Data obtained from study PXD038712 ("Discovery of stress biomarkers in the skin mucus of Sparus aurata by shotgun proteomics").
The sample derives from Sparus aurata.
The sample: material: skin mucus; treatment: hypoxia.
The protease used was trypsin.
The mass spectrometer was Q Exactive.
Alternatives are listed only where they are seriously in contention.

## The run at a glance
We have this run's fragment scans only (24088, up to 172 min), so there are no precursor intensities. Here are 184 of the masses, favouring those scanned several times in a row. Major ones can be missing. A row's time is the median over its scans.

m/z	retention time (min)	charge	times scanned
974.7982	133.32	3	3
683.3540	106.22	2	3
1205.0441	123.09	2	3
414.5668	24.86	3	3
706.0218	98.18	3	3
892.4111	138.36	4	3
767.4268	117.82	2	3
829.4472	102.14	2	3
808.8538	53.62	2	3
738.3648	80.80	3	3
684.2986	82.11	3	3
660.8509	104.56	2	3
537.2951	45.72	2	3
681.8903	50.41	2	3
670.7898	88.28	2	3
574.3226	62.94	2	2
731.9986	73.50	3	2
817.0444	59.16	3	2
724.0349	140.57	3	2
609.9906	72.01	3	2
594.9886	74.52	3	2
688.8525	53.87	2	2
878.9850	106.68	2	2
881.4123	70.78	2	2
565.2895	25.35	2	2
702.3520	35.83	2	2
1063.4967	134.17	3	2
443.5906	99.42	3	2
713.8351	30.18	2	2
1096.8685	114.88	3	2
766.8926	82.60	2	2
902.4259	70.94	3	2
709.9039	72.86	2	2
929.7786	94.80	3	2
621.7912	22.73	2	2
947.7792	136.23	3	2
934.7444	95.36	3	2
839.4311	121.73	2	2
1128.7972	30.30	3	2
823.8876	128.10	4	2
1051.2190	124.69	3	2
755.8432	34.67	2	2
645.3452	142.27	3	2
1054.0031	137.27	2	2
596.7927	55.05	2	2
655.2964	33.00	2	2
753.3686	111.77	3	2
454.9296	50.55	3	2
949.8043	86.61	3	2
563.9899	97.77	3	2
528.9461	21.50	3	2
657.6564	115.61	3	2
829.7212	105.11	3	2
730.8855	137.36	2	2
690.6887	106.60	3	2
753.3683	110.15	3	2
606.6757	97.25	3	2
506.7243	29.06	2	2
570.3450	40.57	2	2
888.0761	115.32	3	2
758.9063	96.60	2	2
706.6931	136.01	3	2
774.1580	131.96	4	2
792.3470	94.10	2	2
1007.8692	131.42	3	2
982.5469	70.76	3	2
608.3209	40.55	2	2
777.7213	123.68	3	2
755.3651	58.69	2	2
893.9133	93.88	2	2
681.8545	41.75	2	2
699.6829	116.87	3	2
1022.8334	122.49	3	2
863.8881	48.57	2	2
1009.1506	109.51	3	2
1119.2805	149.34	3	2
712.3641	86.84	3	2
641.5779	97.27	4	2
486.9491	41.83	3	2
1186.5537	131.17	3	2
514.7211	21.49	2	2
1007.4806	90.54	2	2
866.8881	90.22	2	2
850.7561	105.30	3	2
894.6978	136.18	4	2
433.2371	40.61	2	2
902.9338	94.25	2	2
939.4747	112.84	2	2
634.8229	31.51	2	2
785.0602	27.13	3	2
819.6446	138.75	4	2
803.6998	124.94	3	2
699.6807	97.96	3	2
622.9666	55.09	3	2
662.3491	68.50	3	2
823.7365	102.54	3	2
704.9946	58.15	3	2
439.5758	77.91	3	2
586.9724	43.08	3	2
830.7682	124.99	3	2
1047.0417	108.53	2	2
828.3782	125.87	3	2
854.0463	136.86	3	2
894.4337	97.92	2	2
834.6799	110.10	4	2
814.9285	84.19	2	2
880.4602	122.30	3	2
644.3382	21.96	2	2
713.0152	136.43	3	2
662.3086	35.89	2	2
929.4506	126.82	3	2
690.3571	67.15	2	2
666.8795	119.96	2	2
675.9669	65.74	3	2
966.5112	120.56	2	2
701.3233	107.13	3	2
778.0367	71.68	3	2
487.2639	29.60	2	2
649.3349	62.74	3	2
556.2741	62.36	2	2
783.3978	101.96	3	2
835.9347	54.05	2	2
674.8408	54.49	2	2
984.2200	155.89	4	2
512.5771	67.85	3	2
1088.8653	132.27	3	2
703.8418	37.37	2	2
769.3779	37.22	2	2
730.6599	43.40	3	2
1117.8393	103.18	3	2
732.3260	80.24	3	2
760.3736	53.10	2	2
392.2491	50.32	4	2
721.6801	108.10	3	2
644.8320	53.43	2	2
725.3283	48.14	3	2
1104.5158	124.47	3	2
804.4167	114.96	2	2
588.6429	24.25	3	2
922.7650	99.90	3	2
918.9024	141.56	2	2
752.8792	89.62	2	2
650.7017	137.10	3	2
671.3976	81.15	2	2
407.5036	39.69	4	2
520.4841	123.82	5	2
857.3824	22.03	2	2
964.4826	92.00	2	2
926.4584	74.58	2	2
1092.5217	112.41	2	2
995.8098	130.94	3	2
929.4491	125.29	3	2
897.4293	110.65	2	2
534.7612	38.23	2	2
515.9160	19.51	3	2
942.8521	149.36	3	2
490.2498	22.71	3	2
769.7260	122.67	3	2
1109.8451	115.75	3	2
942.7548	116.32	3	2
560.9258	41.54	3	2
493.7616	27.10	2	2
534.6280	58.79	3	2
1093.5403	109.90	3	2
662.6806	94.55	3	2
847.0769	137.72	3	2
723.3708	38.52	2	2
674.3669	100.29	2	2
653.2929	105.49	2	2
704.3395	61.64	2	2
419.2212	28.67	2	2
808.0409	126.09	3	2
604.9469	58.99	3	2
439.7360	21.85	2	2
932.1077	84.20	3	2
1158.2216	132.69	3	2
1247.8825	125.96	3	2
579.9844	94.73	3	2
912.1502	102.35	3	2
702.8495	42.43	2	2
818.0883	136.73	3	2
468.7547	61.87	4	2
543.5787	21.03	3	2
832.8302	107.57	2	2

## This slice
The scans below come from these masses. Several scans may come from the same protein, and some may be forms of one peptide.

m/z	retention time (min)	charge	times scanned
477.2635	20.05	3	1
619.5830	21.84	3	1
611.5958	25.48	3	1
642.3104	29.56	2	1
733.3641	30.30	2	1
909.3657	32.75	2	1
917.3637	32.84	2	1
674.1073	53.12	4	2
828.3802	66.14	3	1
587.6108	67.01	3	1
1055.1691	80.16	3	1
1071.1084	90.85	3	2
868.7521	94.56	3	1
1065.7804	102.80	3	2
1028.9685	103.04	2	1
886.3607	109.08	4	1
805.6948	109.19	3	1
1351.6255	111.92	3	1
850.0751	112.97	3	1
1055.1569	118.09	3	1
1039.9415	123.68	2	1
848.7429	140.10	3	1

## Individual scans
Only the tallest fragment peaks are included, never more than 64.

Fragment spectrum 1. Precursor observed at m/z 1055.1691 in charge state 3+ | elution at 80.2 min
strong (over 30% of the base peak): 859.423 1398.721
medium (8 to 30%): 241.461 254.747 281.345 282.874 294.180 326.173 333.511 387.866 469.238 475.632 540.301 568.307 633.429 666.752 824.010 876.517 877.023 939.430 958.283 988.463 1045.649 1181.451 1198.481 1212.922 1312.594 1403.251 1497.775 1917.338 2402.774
Ranking:
- QMSGRSDSDFSPASNVVPITVEPTQNSANK (60%)
- anything else (40%)
From: small monomeric GTPase (rab11al, A0A671W8A2), if the peptide is right
Ion assignments: [(1398.721, "y13"), (859.423, "y8"), (1497.775, "y14"), (1198.481, "b11"), (568.307, "int. PASNVV"), (988.463, "y9"), (540.301, "int. PITVE"), (1181.451, "b11-NH3"), (469.238, "int. PASNV"), (326.173, "int. VEP")]

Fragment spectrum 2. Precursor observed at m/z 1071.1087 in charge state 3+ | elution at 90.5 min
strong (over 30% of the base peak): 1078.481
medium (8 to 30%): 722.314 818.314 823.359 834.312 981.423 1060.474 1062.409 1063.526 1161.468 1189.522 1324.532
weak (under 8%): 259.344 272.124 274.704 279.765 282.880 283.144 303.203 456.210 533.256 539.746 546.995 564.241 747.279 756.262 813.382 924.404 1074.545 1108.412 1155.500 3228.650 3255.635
Ranking:
- PSSPSC[+57.0215]MAPM[+15.9949]VYFDC[+57.0215]STAQPGTTGTEC[+57.0215]QK (85%)
- PSSPSC[+57.0215]MAP[+15.9949]MVYFDC[+57.0215]STAQPGTTGTEC[+57.0215]QK (5%)
The peaks do not settle the modification site.
From: VWFD domain-containing protein (A0A671UB16)
Ion assignments, taking the likeliest candidate: [(1078.481, "y10"), (1189.522, "y11-NH3"), (1161.468, "b11"), (818.314, "b8"), (1060.474, "y10-H2O"), (1324.532, "b12"), (722.314, "y6"), (823.359, "y7"), (981.423, "y9"), (1062.409, "b10"), (539.746, "y10²⁺"), (924.404, "y8"), (564.241, "y4"), (456.210, "b5"), (747.279, "b7"), (272.124, "b3")]

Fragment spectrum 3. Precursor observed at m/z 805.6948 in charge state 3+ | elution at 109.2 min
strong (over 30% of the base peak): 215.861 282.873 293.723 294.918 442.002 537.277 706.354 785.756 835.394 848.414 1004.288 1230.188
Ranking:
- PARPDPVDMDEDELEMLSEAR (60%)
- anything else (40%)
From: Cell division cycle 5-like protein (CDC5L, A0A671VPG4), if the peptide is right
Ion assignments: [(835.394, "y7"), (706.354, "y6"), (537.277, "b5"), (848.414, "b8")]

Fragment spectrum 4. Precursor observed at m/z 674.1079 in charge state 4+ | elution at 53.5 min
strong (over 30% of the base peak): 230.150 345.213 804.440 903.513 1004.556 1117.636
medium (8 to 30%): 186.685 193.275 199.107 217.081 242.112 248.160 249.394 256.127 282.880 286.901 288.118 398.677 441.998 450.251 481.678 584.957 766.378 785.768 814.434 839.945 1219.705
Ranking:
- GTTTKPVETTASEATTLTVETTKPTK (90%)
From: VWFD domain-containing protein (A0A671UB16)
Ion assignments: [(1004.556, "y9"), (345.213, "y3"), (903.513, "y8"), (804.440, "y7"), (1117.636, "y10"), (230.150, "y2-H2O"), (248.160, "y2"), (288.118, "int. ASE"), (814.434, "b8"), (217.081, "int. SE"), (242.112, "b3-H2O"), (199.107, "int. PT")]

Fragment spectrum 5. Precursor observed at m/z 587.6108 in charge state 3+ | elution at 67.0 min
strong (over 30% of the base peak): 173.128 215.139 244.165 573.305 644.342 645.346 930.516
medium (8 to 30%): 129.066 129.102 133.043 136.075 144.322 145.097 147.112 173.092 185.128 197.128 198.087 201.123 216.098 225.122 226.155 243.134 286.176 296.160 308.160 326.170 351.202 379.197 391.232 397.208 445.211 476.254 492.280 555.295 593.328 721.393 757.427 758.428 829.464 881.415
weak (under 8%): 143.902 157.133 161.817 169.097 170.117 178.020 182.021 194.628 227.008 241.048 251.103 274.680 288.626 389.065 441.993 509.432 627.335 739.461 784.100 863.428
Ranking:
- SLSQVDYSC[+57.0215]QTTFPK (99%)
From: VWFD domain-containing protein (A0A671UB16)
Ion assignments: [(173.128, "a2"), (244.165, "y2"), (136.075, "immonium Y"), (129.102, "y1-H2O"), (593.328, "y5"), (881.415, "y7"), (147.112, "y1"), (201.123, "b2"), (133.043, "immonium C(cam)"), (391.232, "y3"), (226.155, "y2-H2O"), (492.280, "y4"), (721.393, "y6")]
Looks chimeric with: EITALAPPTMK (2+, m/z 586.32): b2 243.134, y3 379.197, y4 476.254, y5 573.305, y6 644.342, y7 757.427

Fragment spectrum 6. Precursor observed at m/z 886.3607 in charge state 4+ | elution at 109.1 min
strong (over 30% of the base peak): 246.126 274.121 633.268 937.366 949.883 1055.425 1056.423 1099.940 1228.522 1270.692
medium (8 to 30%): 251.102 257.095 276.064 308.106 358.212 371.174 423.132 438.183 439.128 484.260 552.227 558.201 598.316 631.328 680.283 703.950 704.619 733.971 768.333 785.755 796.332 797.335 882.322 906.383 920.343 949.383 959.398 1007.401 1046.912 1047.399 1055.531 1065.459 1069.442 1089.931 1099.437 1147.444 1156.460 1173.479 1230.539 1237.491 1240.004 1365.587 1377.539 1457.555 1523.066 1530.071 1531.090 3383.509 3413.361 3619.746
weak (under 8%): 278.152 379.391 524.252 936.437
Ranking:
- LC[+57.0215]PIFC[+57.0215]DYYNSPDGC[+57.0215]EWHYKPC[+57.0215]GANC[+57.0215]MK (99%)
From: VWFD domain-containing protein (A0A671UB16)
Ion assignments: [(937.366, "y8"), (274.121, "b2"), (1055.425, "y17²⁺"), (633.268, "int. PIFC[+57.0215]D"), (949.883, "y15²⁺+i"), (246.126, "a2"), (1228.522, "y10"), (1065.459, "y9"), (423.132, "int. FC[+57.0215]D"), (358.212, "int. PIF"), (371.174, "b3"), (949.383, "y15²⁺"), (1365.587, "y11"), (484.260, "b4"), (680.283, "y6"), (308.106, "int. FC[+57.0215]"), (1147.444, "y19-NH3²⁺"), (1237.491, "y20²⁺"), (439.128, "int. C[+57.0215]DY"), (906.383, "b7"), (438.183, "y3"), (552.227, "y4"), (920.343, "y8-NH3"), (631.328, "b5"), (1046.912, "y17-NH3²⁺"), (276.064, "int. C[+57.0215]D"), (796.332, "int. PIFC[+57.0215]DY"), (1089.931, "y18-H2O²⁺"), (1530.071, "y24²⁺"), (703.950, "y17³⁺"), (1069.442, "b8"), (278.152, "y2")]

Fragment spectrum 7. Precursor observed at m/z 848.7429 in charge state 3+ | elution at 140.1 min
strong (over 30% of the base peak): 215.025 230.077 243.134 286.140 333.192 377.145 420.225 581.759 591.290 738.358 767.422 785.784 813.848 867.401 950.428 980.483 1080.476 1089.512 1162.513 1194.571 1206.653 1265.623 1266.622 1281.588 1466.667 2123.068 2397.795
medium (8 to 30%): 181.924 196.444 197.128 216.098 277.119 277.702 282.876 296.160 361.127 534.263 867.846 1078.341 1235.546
Ranking:
- NDFTTRSQETVADVLEFGNSWK (90%)
From: VWFD domain-containing protein (A0A671UB16)
Ion assignments: [(867.401, "y7"), (738.358, "y6"), (980.483, "y8"), (230.077, "b2"), (1266.622, "y11+i"), (333.192, "y2"), (591.290, "y5"), (1265.623, "y11"), (1194.571, "y10"), (581.759, "b10-H2O²⁺"), (420.225, "y3"), (377.145, "b3"), (1162.513, "b10-H2O"), (286.140, "int. VAD"), (950.428, "b8"), (243.134, "int. LE"), (277.119, "int. EF"), (534.263, "y4"), (216.098, "int. SQ")]

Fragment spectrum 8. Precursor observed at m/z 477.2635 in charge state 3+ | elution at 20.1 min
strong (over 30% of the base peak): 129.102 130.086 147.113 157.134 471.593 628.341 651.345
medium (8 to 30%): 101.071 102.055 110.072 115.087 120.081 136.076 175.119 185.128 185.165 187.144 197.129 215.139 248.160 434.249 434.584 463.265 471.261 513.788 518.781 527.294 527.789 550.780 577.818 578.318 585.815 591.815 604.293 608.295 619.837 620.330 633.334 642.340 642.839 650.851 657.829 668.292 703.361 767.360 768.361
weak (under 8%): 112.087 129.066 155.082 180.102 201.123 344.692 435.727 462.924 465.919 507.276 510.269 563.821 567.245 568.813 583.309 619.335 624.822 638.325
Ranking:
- ELREQLREQTK (90%)
From: 26S proteasome regulatory subunit 10B (PSMC6, A0A671TXD8)
Ion assignments: [(129.102, "y1-H2O"), (147.113, "y1"), (471.593, "prec-NH3³⁺"), (130.086, "y1-NH3"), (434.584, "y10³⁺+i"), (471.261, "prec-H2O³⁺"), (591.815, "b9²⁺"), (642.839, "b10²⁺+i"), (102.055, "a1"), (434.249, "y10³⁺"), (527.789, "b8²⁺"), (101.071, "immonium Q"), (633.334, "b10-H2O²⁺"), (527.294, "int. LREQ"), (642.340, "b10²⁺"), (215.139, "a2"), (585.815, "y9-NH3²⁺"), (248.160, "y2"), (463.265, "b7²⁺"), (518.781, "b8-H2O²⁺"), (638.325, "b5-H2O"), (180.102, "y3-NH3²⁺"), (510.269, "b4-H2O"), (507.276, "y8-H2O²⁺"), (112.087, "immonium R-NH3")]

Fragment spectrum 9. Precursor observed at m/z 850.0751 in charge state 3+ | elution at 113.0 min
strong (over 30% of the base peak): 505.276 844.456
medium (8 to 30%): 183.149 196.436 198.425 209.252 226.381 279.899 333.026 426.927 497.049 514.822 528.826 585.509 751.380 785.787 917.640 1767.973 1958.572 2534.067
Ranking:
- KPASGFYDTSMEQYVPLEPNFK (60%)
- anything else (40%)
From: Cell division cycle 5-like protein (CDC5L, A0A671VPG4), if the peptide is right
Ion assignments: [(844.456, "y7"), (505.276, "y4"), (751.380, "b7")]

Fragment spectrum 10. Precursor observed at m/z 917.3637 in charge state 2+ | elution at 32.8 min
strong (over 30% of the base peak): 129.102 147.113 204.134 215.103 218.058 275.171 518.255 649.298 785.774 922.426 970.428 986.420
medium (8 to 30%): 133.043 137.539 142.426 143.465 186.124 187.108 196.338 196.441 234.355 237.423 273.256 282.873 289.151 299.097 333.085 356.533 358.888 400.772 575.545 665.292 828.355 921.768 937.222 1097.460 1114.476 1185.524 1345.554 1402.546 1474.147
Ranking:
- VDGC[+57.0215]GC[+57.0215]AQGTYM[+15.9949]NEAGK (99%)
From: VWFD domain-containing protein (A0A671UB16)
Ion assignments: [(275.171, "y3"), (986.420, "y9"), (204.134, "y2"), (518.255, "y5"), (922.426, "y9-CH4SO"), (129.102, "y1-H2O"), (218.058, "int. GC[+57.0215]"), (147.113, "y1"), (215.103, "b2"), (1114.476, "y10"), (665.292, "y6"), (1185.524, "y11"), (828.355, "y7"), (1345.554, "y12"), (333.085, "int. DGC[+57.0215]"), (1097.460, "y10-NH3"), (133.043, "immonium C(cam)"), (186.124, "y2-H2O"), (187.108, "a2")]

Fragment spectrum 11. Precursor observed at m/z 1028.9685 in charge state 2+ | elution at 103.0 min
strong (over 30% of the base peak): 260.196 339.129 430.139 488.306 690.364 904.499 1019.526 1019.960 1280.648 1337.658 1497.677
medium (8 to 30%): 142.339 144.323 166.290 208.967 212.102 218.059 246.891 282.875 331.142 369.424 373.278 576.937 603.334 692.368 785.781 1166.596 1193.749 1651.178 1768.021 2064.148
Ranking:
- QTC[+57.0215]GLC[+57.0215]GNFDTISN[+0.9840]DLIK (99%)
From: VWFD domain-containing protein (A0A671UB16)
Ion assignments: [(690.364, "y6"), (488.306, "y4"), (430.139, "b4-NH3"), (1337.658, "y12"), (1497.677, "y13"), (904.499, "y8"), (1019.526, "y9"), (1019.960, "prec-H2O²⁺"), (260.196, "y2"), (1280.648, "y11"), (603.334, "y5"), (1166.596, "y10"), (218.059, "int. C[+57.0215]G"), (212.102, "b2-H2O"), (373.278, "y3"), (331.142, "int. C[+57.0215]GL")]

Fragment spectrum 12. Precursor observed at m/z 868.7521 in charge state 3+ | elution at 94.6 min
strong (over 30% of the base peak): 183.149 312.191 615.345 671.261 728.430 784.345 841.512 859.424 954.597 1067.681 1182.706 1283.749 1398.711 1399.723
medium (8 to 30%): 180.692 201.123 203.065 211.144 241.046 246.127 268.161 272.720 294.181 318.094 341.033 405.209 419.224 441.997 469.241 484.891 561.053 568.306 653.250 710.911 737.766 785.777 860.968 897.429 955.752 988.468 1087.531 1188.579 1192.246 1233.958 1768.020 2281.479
Ranking:
- SDSDFSPASNVVPITVEPTQNSANK (90%)
From: small monomeric GTPase (rab11al, A0A671W8A2)
Ion assignments: [(859.424, "y8"), (1399.723, "y13+i"), (1398.711, "y13"), (1087.531, "y10"), (988.468, "y9"), (1188.579, "y11"), (419.224, "y4"), (203.065, "b2")]
Looks chimeric with: TESHTDLILLPITER (2+, m/z 869.47): y3 405.209, y5 615.345, b6 671.261, y6 728.430, b7 784.345, y7 841.512, b8 897.429, y8 954.597, y9 1067.681, y10 1182.706, y11 1283.749

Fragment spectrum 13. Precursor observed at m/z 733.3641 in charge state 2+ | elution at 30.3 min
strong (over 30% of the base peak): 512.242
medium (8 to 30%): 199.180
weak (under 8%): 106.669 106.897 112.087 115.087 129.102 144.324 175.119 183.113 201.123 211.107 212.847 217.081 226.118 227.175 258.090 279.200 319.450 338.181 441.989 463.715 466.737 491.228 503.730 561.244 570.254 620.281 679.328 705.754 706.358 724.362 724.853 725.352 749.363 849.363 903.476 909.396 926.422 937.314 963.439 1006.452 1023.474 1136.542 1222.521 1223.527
Ranking:
- LITDPC[+57.0215]ASNRYR (90%)
From: VWFD domain-containing protein (A0A671UB16)
Ion assignments: [(512.242, "y8²⁺"), (199.180, "a2"), (503.730, "y8-NH3²⁺"), (175.119, "y1"), (1006.452, "y8-NH3"), (227.175, "b2"), (1223.527, "y10-NH3+i"), (1222.521, "y10-NH3"), (1023.474, "y8"), (724.362, "prec-H2O²⁺"), (909.396, "y7-NH3"), (725.352, "prec-NH3²⁺+i"), (724.853, "prec-NH3²⁺"), (258.090, "int. PC[+57.0215]"), (561.244, "y9-NH3²⁺"), (749.363, "y6-NH3"), (620.281, "y10²⁺"), (463.715, "y7²⁺"), (926.422, "y7"), (217.081, "int. TD"), (338.181, "y2"), (112.087, "immonium R-NH3")]

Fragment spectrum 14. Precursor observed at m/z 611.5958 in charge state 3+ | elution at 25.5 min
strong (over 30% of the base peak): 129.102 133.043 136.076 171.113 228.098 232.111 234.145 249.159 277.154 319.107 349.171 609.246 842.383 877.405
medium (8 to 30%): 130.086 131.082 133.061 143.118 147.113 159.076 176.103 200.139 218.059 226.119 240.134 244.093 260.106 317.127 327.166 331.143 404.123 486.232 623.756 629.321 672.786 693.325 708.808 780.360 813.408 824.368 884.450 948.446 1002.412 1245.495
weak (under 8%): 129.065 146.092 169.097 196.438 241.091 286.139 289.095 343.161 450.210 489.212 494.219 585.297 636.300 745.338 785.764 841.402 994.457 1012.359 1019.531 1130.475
Ranking:
- TGC[+57.0215]VAVDQC[+57.0215]PC[+57.0215]VHN[+0.9840]SK (99%)
From: VWFD domain-containing protein (A0A671UB16)
Ion assignments: [(133.043, "immonium C(cam)"), (842.383, "y7"), (234.145, "y2"), (349.171, "y3"), (609.246, "int. PC[+57.0215]VHN[+0.9840]"), (129.102, "y1-H2O"), (319.107, "b3"), (147.113, "y1"), (159.076, "b2"), (1245.495, "y10"), (486.232, "y4"), (331.143, "int. C[+57.0215]VA"), (131.082, "a2"), (1002.412, "y8"), (130.086, "y1-NH3"), (824.368, "y7-H2O"), (672.786, "y11²⁺"), (317.127, "int. GC[+57.0215]V"), (404.123, "int. DQC[+57.0215]"), (286.139, "int. AVD"), (489.212, "b5"), (343.161, "int. VDQ"), (1130.475, "y9"), (585.297, "y5"), (494.219, "int. PC[+57.0215]VH")]

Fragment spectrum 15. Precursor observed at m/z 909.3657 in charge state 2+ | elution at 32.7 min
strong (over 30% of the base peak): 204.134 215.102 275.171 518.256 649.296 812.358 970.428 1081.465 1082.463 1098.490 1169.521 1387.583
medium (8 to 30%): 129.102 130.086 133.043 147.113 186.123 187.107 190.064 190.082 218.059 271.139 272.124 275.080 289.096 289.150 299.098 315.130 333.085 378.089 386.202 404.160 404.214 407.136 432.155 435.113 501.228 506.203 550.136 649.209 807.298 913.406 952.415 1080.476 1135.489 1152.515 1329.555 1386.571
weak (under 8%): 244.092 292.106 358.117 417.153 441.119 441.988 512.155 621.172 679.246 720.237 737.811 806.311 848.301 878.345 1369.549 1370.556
Against scan 10, the neutral mass is about 16.00 Da lighter. The peaks in common include that scan's b2, y1, y2, y3 and y5. Moved by the same mass: scan 10's y6 to 649.296, y7 to 812.358, y9 to 970.428, y10 to 1098.490, y11 to 1169.521.
Ranking:
- VDGC[+57.0215]GC[+57.0215]AQGTYMNEAGK (99%)
From: VWFD domain-containing protein (A0A671UB16)
Ion assignments: [(970.428, "y9"), (518.256, "y5"), (275.171, "y3"), (649.296, "y6"), (204.134, "y2"), (1169.521, "y11"), (812.358, "y7"), (1082.463, "y10-NH3+i"), (1081.465, "y10-NH3"), (1098.490, "y10"), (215.102, "b2"), (218.059, "int. GC[+57.0215]"), (133.043, "immonium C(cam)"), (404.214, "y4"), (913.406, "y8"), (129.102, "y1-H2O"), (1386.571, "y13"), (147.113, "y1"), (333.085, "int. DGC[+57.0215]"), (190.064, "int. GC[+57.0215]-CO"), (386.202, "y4-H2O"), (130.086, "y1-NH3"), (1080.476, "y10-H2O"), (1329.555, "y12"), (272.124, "b3"), (289.096, "int. GC[+57.0215]A"), (187.107, "a2"), (432.155, "b4"), (501.228, "y5-NH3"), (315.130, "int. NEA"), (378.089, "int. C[+57.0215]GC[+57.0215]"), (649.209, "b6"), (404.160, "a4"), (186.123, "y2-H2O"), (435.113, "int. GC[+57.0215]GC[+57.0215]"), (275.080, "int. GC[+57.0215]G"), (952.415, "y9-H2O"), (1370.556, "y13-NH3+i"), (244.092, "int. NE"), (720.237, "b7"), (848.301, "b8"), (1369.549, "y13-NH3"), (417.153, "int. GC[+57.0215]AQ")]

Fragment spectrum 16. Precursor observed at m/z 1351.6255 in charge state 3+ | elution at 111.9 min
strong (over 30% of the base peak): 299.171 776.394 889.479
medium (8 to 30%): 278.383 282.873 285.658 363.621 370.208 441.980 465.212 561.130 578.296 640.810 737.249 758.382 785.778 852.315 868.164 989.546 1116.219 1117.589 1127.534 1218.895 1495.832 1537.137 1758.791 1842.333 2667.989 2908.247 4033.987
Ranking:
- ANIAPAPAQAPAHPTSTTPEFDDEFDDEEVLPTIGTC[+57.0215]K (60%)
- anything else (40%)
From: Formin binding protein 1 (FNBP1, A0A671X658), if the peptide is right
Ion assignments: [(776.394, "y7"), (299.171, "b3"), (889.479, "y8"), (465.212, "y4"), (370.208, "b4"), (578.296, "y5"), (1842.333, "y34²⁺"), (1117.589, "y10"), (758.382, "y7-H2O")]

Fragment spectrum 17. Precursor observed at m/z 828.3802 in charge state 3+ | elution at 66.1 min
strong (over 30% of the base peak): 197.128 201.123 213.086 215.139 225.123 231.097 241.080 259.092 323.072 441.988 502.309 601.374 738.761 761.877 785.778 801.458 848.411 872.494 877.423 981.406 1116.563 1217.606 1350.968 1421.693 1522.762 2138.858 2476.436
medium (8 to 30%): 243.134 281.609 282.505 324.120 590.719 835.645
Ranking:
- ELEETETETGFTEDAAEVQARK (90%)
From: Cell division cycle 5-like protein (CDC5L, A0A671VPG4)
Ion assignments: [(1217.606, "y11"), (215.139, "a2"), (801.458, "y7"), (1116.563, "y10"), (259.092, "int. EE"), (761.877, "y14²⁺"), (872.494, "y8"), (231.097, "int. ET"), (502.309, "y4"), (1421.693, "y13"), (601.374, "y5"), (1522.762, "y14"), (241.080, "int. EE-H2O"), (225.123, "b2-H2O"), (213.086, "int. ET-H2O"), (243.134, "b2")]

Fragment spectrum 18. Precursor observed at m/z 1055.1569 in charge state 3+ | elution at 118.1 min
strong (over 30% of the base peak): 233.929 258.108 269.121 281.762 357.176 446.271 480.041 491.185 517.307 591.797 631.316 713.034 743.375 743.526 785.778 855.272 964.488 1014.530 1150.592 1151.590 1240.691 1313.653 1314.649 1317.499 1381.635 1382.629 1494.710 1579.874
Ranking:
- QAAEESESGNSASSALLSEYSVTNTMATGLR via the M+2 peak (55%)
- anything else (45%)
From: Cell division cycle 5-like protein (CDC5L, A0A671VPG4), if the peptide is right
Ion assignments: [(964.488, "y9"), (1151.590, "y11+i"), (1150.592, "y11"), (1381.635, "y27²⁺"), (1314.649, "y12+i"), (446.271, "y4"), (1313.653, "y12"), (1317.499, "b14-H2O"), (517.307, "y5"), (631.316, "y6-NH3")]

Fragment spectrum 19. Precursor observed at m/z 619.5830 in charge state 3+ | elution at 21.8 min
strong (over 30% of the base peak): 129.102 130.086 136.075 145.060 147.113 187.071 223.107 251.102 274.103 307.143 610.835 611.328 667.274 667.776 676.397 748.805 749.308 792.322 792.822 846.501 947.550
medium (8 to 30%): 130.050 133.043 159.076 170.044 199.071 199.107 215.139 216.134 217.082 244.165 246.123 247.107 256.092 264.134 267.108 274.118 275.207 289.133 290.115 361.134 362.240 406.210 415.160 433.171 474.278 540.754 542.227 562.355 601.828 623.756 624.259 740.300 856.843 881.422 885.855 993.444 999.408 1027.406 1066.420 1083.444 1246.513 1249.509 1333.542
Ranking:
- SGESYSYNC[+57.0215]RSC[+57.0215]VC[+57.0215]K (99%)
From: VWFD domain-containing protein (A0A671UB16)
Ion assignments: [(136.075, "immonium Y"), (129.102, "y1-H2O"), (667.776, "y10²⁺+i"), (792.822, "y12²⁺+i"), (667.274, "y10²⁺"), (145.060, "b2"), (749.308, "y11²⁺+i"), (307.143, "y2"), (792.322, "y12²⁺"), (147.113, "y1"), (748.805, "y11²⁺"), (274.103, "b3"), (130.086, "y1-NH3"), (624.259, "y9²⁺+i"), (623.756, "y9²⁺"), (256.092, "b3-H2O"), (1083.444, "y8"), (1333.542, "y10"), (542.227, "y8²⁺"), (133.043, "immonium C(cam)"), (856.843, "y13²⁺"), (1246.513, "y9"), (361.134, "b4"), (289.133, "y2-H2O"), (406.210, "y3"), (1066.420, "y8-NH3"), (290.115, "y2-NH3")]

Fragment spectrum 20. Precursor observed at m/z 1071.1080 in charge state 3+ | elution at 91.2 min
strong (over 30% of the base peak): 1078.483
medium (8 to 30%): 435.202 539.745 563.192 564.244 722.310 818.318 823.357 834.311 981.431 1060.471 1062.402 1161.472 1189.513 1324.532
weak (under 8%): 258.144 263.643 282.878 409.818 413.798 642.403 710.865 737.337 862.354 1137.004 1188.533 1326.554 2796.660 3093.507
The same precursor as scan 2. Recurring here: that scan's b11, b12, y4, y6, y7, y9, y10 and y10²⁺.
Ranking:
- PSSPSC[+57.0215]MAPM[+15.9949]VYFDC[+57.0215]STAQPGTTGTEC[+57.0215]QK (70%)
- PSSPSC[+57.0215]M[+15.9949]APMVYFDC[+57.0215]STAQPGTTGTEC[+57.0215]QK (15%)
- anything else (15%)
The peaks do not settle the modification site.
From: VWFD domain-containing protein (A0A671UB16)
Ion assignments, taking the likeliest candidate: [(1078.483, "y10"), (1161.472, "b11"), (1189.513, "y11-NH3"), (818.318, "b8"), (722.310, "y6"), (1060.471, "y10-H2O"), (823.357, "y7"), (1324.532, "b12"), (1062.402, "b10"), (981.431, "y9"), (539.745, "y10²⁺"), (564.244, "y4"), (435.202, "y3"), (1188.533, "y11-H2O"), (862.354, "y16-NH3²⁺"), (258.144, "y2-NH3")]

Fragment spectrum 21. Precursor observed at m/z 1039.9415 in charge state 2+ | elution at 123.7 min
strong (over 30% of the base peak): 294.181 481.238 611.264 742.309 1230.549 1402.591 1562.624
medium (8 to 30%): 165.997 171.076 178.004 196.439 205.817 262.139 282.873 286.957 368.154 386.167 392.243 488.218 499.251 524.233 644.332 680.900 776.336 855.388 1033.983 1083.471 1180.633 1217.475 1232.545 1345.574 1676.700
Ranking:
- GTTSGLC[+57.0215]GN[+0.9840]FNNIMSDDFK (98%)
From: VWFD domain-containing protein (A0A671UB16)
Ion assignments: [(742.309, "y6"), (611.264, "y5"), (294.181, "y2"), (1562.624, "y13"), (1402.591, "y12"), (1230.549, "y10"), (1345.574, "y11"), (855.388, "y7"), (499.251, "b6-H2O"), (1083.471, "y9"), (386.167, "b5-H2O"), (524.233, "y4")]

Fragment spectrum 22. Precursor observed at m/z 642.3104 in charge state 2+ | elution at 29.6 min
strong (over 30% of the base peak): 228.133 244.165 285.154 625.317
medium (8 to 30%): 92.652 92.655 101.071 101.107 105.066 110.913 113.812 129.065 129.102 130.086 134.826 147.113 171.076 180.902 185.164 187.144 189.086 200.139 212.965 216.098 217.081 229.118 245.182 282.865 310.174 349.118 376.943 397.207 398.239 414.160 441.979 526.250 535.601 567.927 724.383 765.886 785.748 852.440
Ranking:
- TDSQQVVESYK (99%)
From: Formin binding protein 1 (FNBP1, A0A671X658)
Ion assignments: [(625.317, "y5"), (217.081, "b2"), (397.207, "y3"), (147.113, "y1"), (724.383, "y6"), (189.086, "a2"), (414.160, "b4-H2O"), (129.102, "y1-H2O"), (526.250, "y4"), (130.086, "y1-NH3"), (852.440, "y7"), (101.071, "immonium Q"), (310.174, "y2"), (101.107, "immonium K")]

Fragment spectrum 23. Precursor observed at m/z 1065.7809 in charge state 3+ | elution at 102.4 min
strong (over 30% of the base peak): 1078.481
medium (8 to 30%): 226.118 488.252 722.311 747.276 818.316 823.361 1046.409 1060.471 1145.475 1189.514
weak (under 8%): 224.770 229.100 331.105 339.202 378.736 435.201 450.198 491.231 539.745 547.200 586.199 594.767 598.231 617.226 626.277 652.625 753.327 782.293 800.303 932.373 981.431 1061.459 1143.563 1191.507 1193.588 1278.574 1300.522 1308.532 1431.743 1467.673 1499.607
Relative to scan 2, this peptide measures about 15.98 Da lighter. The peaks in common include scan 2's b7, b8, y6, y7, y9, y10 and y10²⁺. Shifted by that mass: that scan's b10 to 1046.409, b11 to 1145.475, b12 to 1308.532.
Ranking:
- PSSPSC[+57.0215]MAPMVYFDC[+57.0215]STAQPGTTGTEC[+57.0215]QK (90%)
From: VWFD domain-containing protein (A0A671UB16)
Ion assignments: [(1078.481, "y10"), (818.316, "b8"), (226.118, "int. QP"), (1189.514, "y21²⁺"), (1145.475, "b11"), (823.361, "y7"), (1060.471, "y10-H2O"), (722.311, "y6"), (1046.409, "b10"), (747.276, "b7"), (1308.532, "b12"), (1061.459, "y10-NH3"), (800.303, "b8-H2O"), (539.745, "y10²⁺"), (547.200, "int. PSC[+57.0215]MA"), (981.431, "y9"), (753.327, "int. PMVYFD"), (586.199, "int. YFDC[+57.0215]"), (435.201, "y3"), (598.231, "b6-H2O"), (229.100, "int. PM"), (594.767, "y11-H2O²⁺"), (491.231, "int. PMVY")]

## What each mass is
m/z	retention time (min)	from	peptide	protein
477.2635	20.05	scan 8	ELREQLREQTK	PSMC6
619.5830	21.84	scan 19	SGESYSYNC[+57.0215]RSC[+57.0215]VC[+57.0215]K	VWFD domain-containing protein (A0A671UB16)
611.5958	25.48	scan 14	TGC[+57.0215]VAVDQC[+57.0215]PC[+57.0215]VHN[+0.9840]SK	VWFD domain-containing protein (A0A671UB16)
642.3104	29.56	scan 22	TDSQQVVESYK	FNBP1
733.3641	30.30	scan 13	LITDPC[+57.0215]ASNRYR	VWFD domain-containing protein (A0A671UB16)
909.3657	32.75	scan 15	VDGC[+57.0215]GC[+57.0215]AQGTYMNEAGK	VWFD domain-containing protein (A0A671UB16)
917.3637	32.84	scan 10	VDGC[+57.0215]GC[+57.0215]AQGTYM[+15.9949]NEAGK	VWFD domain-containing protein (A0A671UB16)
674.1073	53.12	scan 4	GTTTKPVETTASEATTLTVETTKPTK	VWFD domain-containing protein (A0A671UB16)
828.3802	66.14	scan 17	ELEETETETGFTEDAAEVQARK	CDC5L
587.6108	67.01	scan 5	SLSQVDYSC[+57.0215]QTTFPK	VWFD domain-containing protein (A0A671UB16)
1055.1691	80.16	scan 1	QMSGRSDSDFSPASNVVPITVEPTQNSANK (uncertain)	rab11al, if the peptide is right
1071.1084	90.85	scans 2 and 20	PSSPSC[+57.0215]MAPM[+15.9949]VYFDC[+57.0215]STAQPGTTGTEC[+57.0215]QK (site uncertain)	VWFD domain-containing protein (A0A671UB16)
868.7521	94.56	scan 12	SDSDFSPASNVVPITVEPTQNSANK	rab11al
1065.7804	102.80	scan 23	PSSPSC[+57.0215]MAPMVYFDC[+57.0215]STAQPGTTGTEC[+57.0215]QK	VWFD domain-containing protein (A0A671UB16)
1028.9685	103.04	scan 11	QTC[+57.0215]GLC[+57.0215]GNFDTISN[+0.9840]DLIK	VWFD domain-containing protein (A0A671UB16)
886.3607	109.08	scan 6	LC[+57.0215]PIFC[+57.0215]DYYNSPDGC[+57.0215]EWHYKPC[+57.0215]GANC[+57.0215]MK	VWFD domain-containing protein (A0A671UB16)
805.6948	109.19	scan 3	PARPDPVDMDEDELEMLSEAR (uncertain)	CDC5L, if the peptide is right
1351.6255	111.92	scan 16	ANIAPAPAQAPAHPTSTTPEFDDEFDDEEVLPTIGTC[+57.0215]K (uncertain)	FNBP1, if the peptide is right
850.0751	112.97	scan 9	KPASGFYDTSMEQYVPLEPNFK (uncertain)	CDC5L, if the peptide is right
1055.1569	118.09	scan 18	QAAEESESGNSASSALLSEYSVTNTMATGLR via the M+2 peak (uncertain)	CDC5L, if the peptide is right
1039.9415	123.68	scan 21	GTTSGLC[+57.0215]GN[+0.9840]FNNIMSDDFK	VWFD domain-containing protein (A0A671UB16)
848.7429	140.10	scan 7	NDFTTRSQETVADVLEFGNSWK	VWFD domain-containing protein (A0A671UB16)

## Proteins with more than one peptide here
- Scans 2, 4, 5, 6, 7, 10, 11, 13, 14, 15, 19, 20, 21 and 23: 11 peptides of VWFD domain-containing protein (A0A671UB16). These scans cover residues 129-146, 285-300, 304-318, 447-465, 604-635, 679-707, 920-941, 951-962, 1035-1062 and 1334-1359 of its 1468 residues.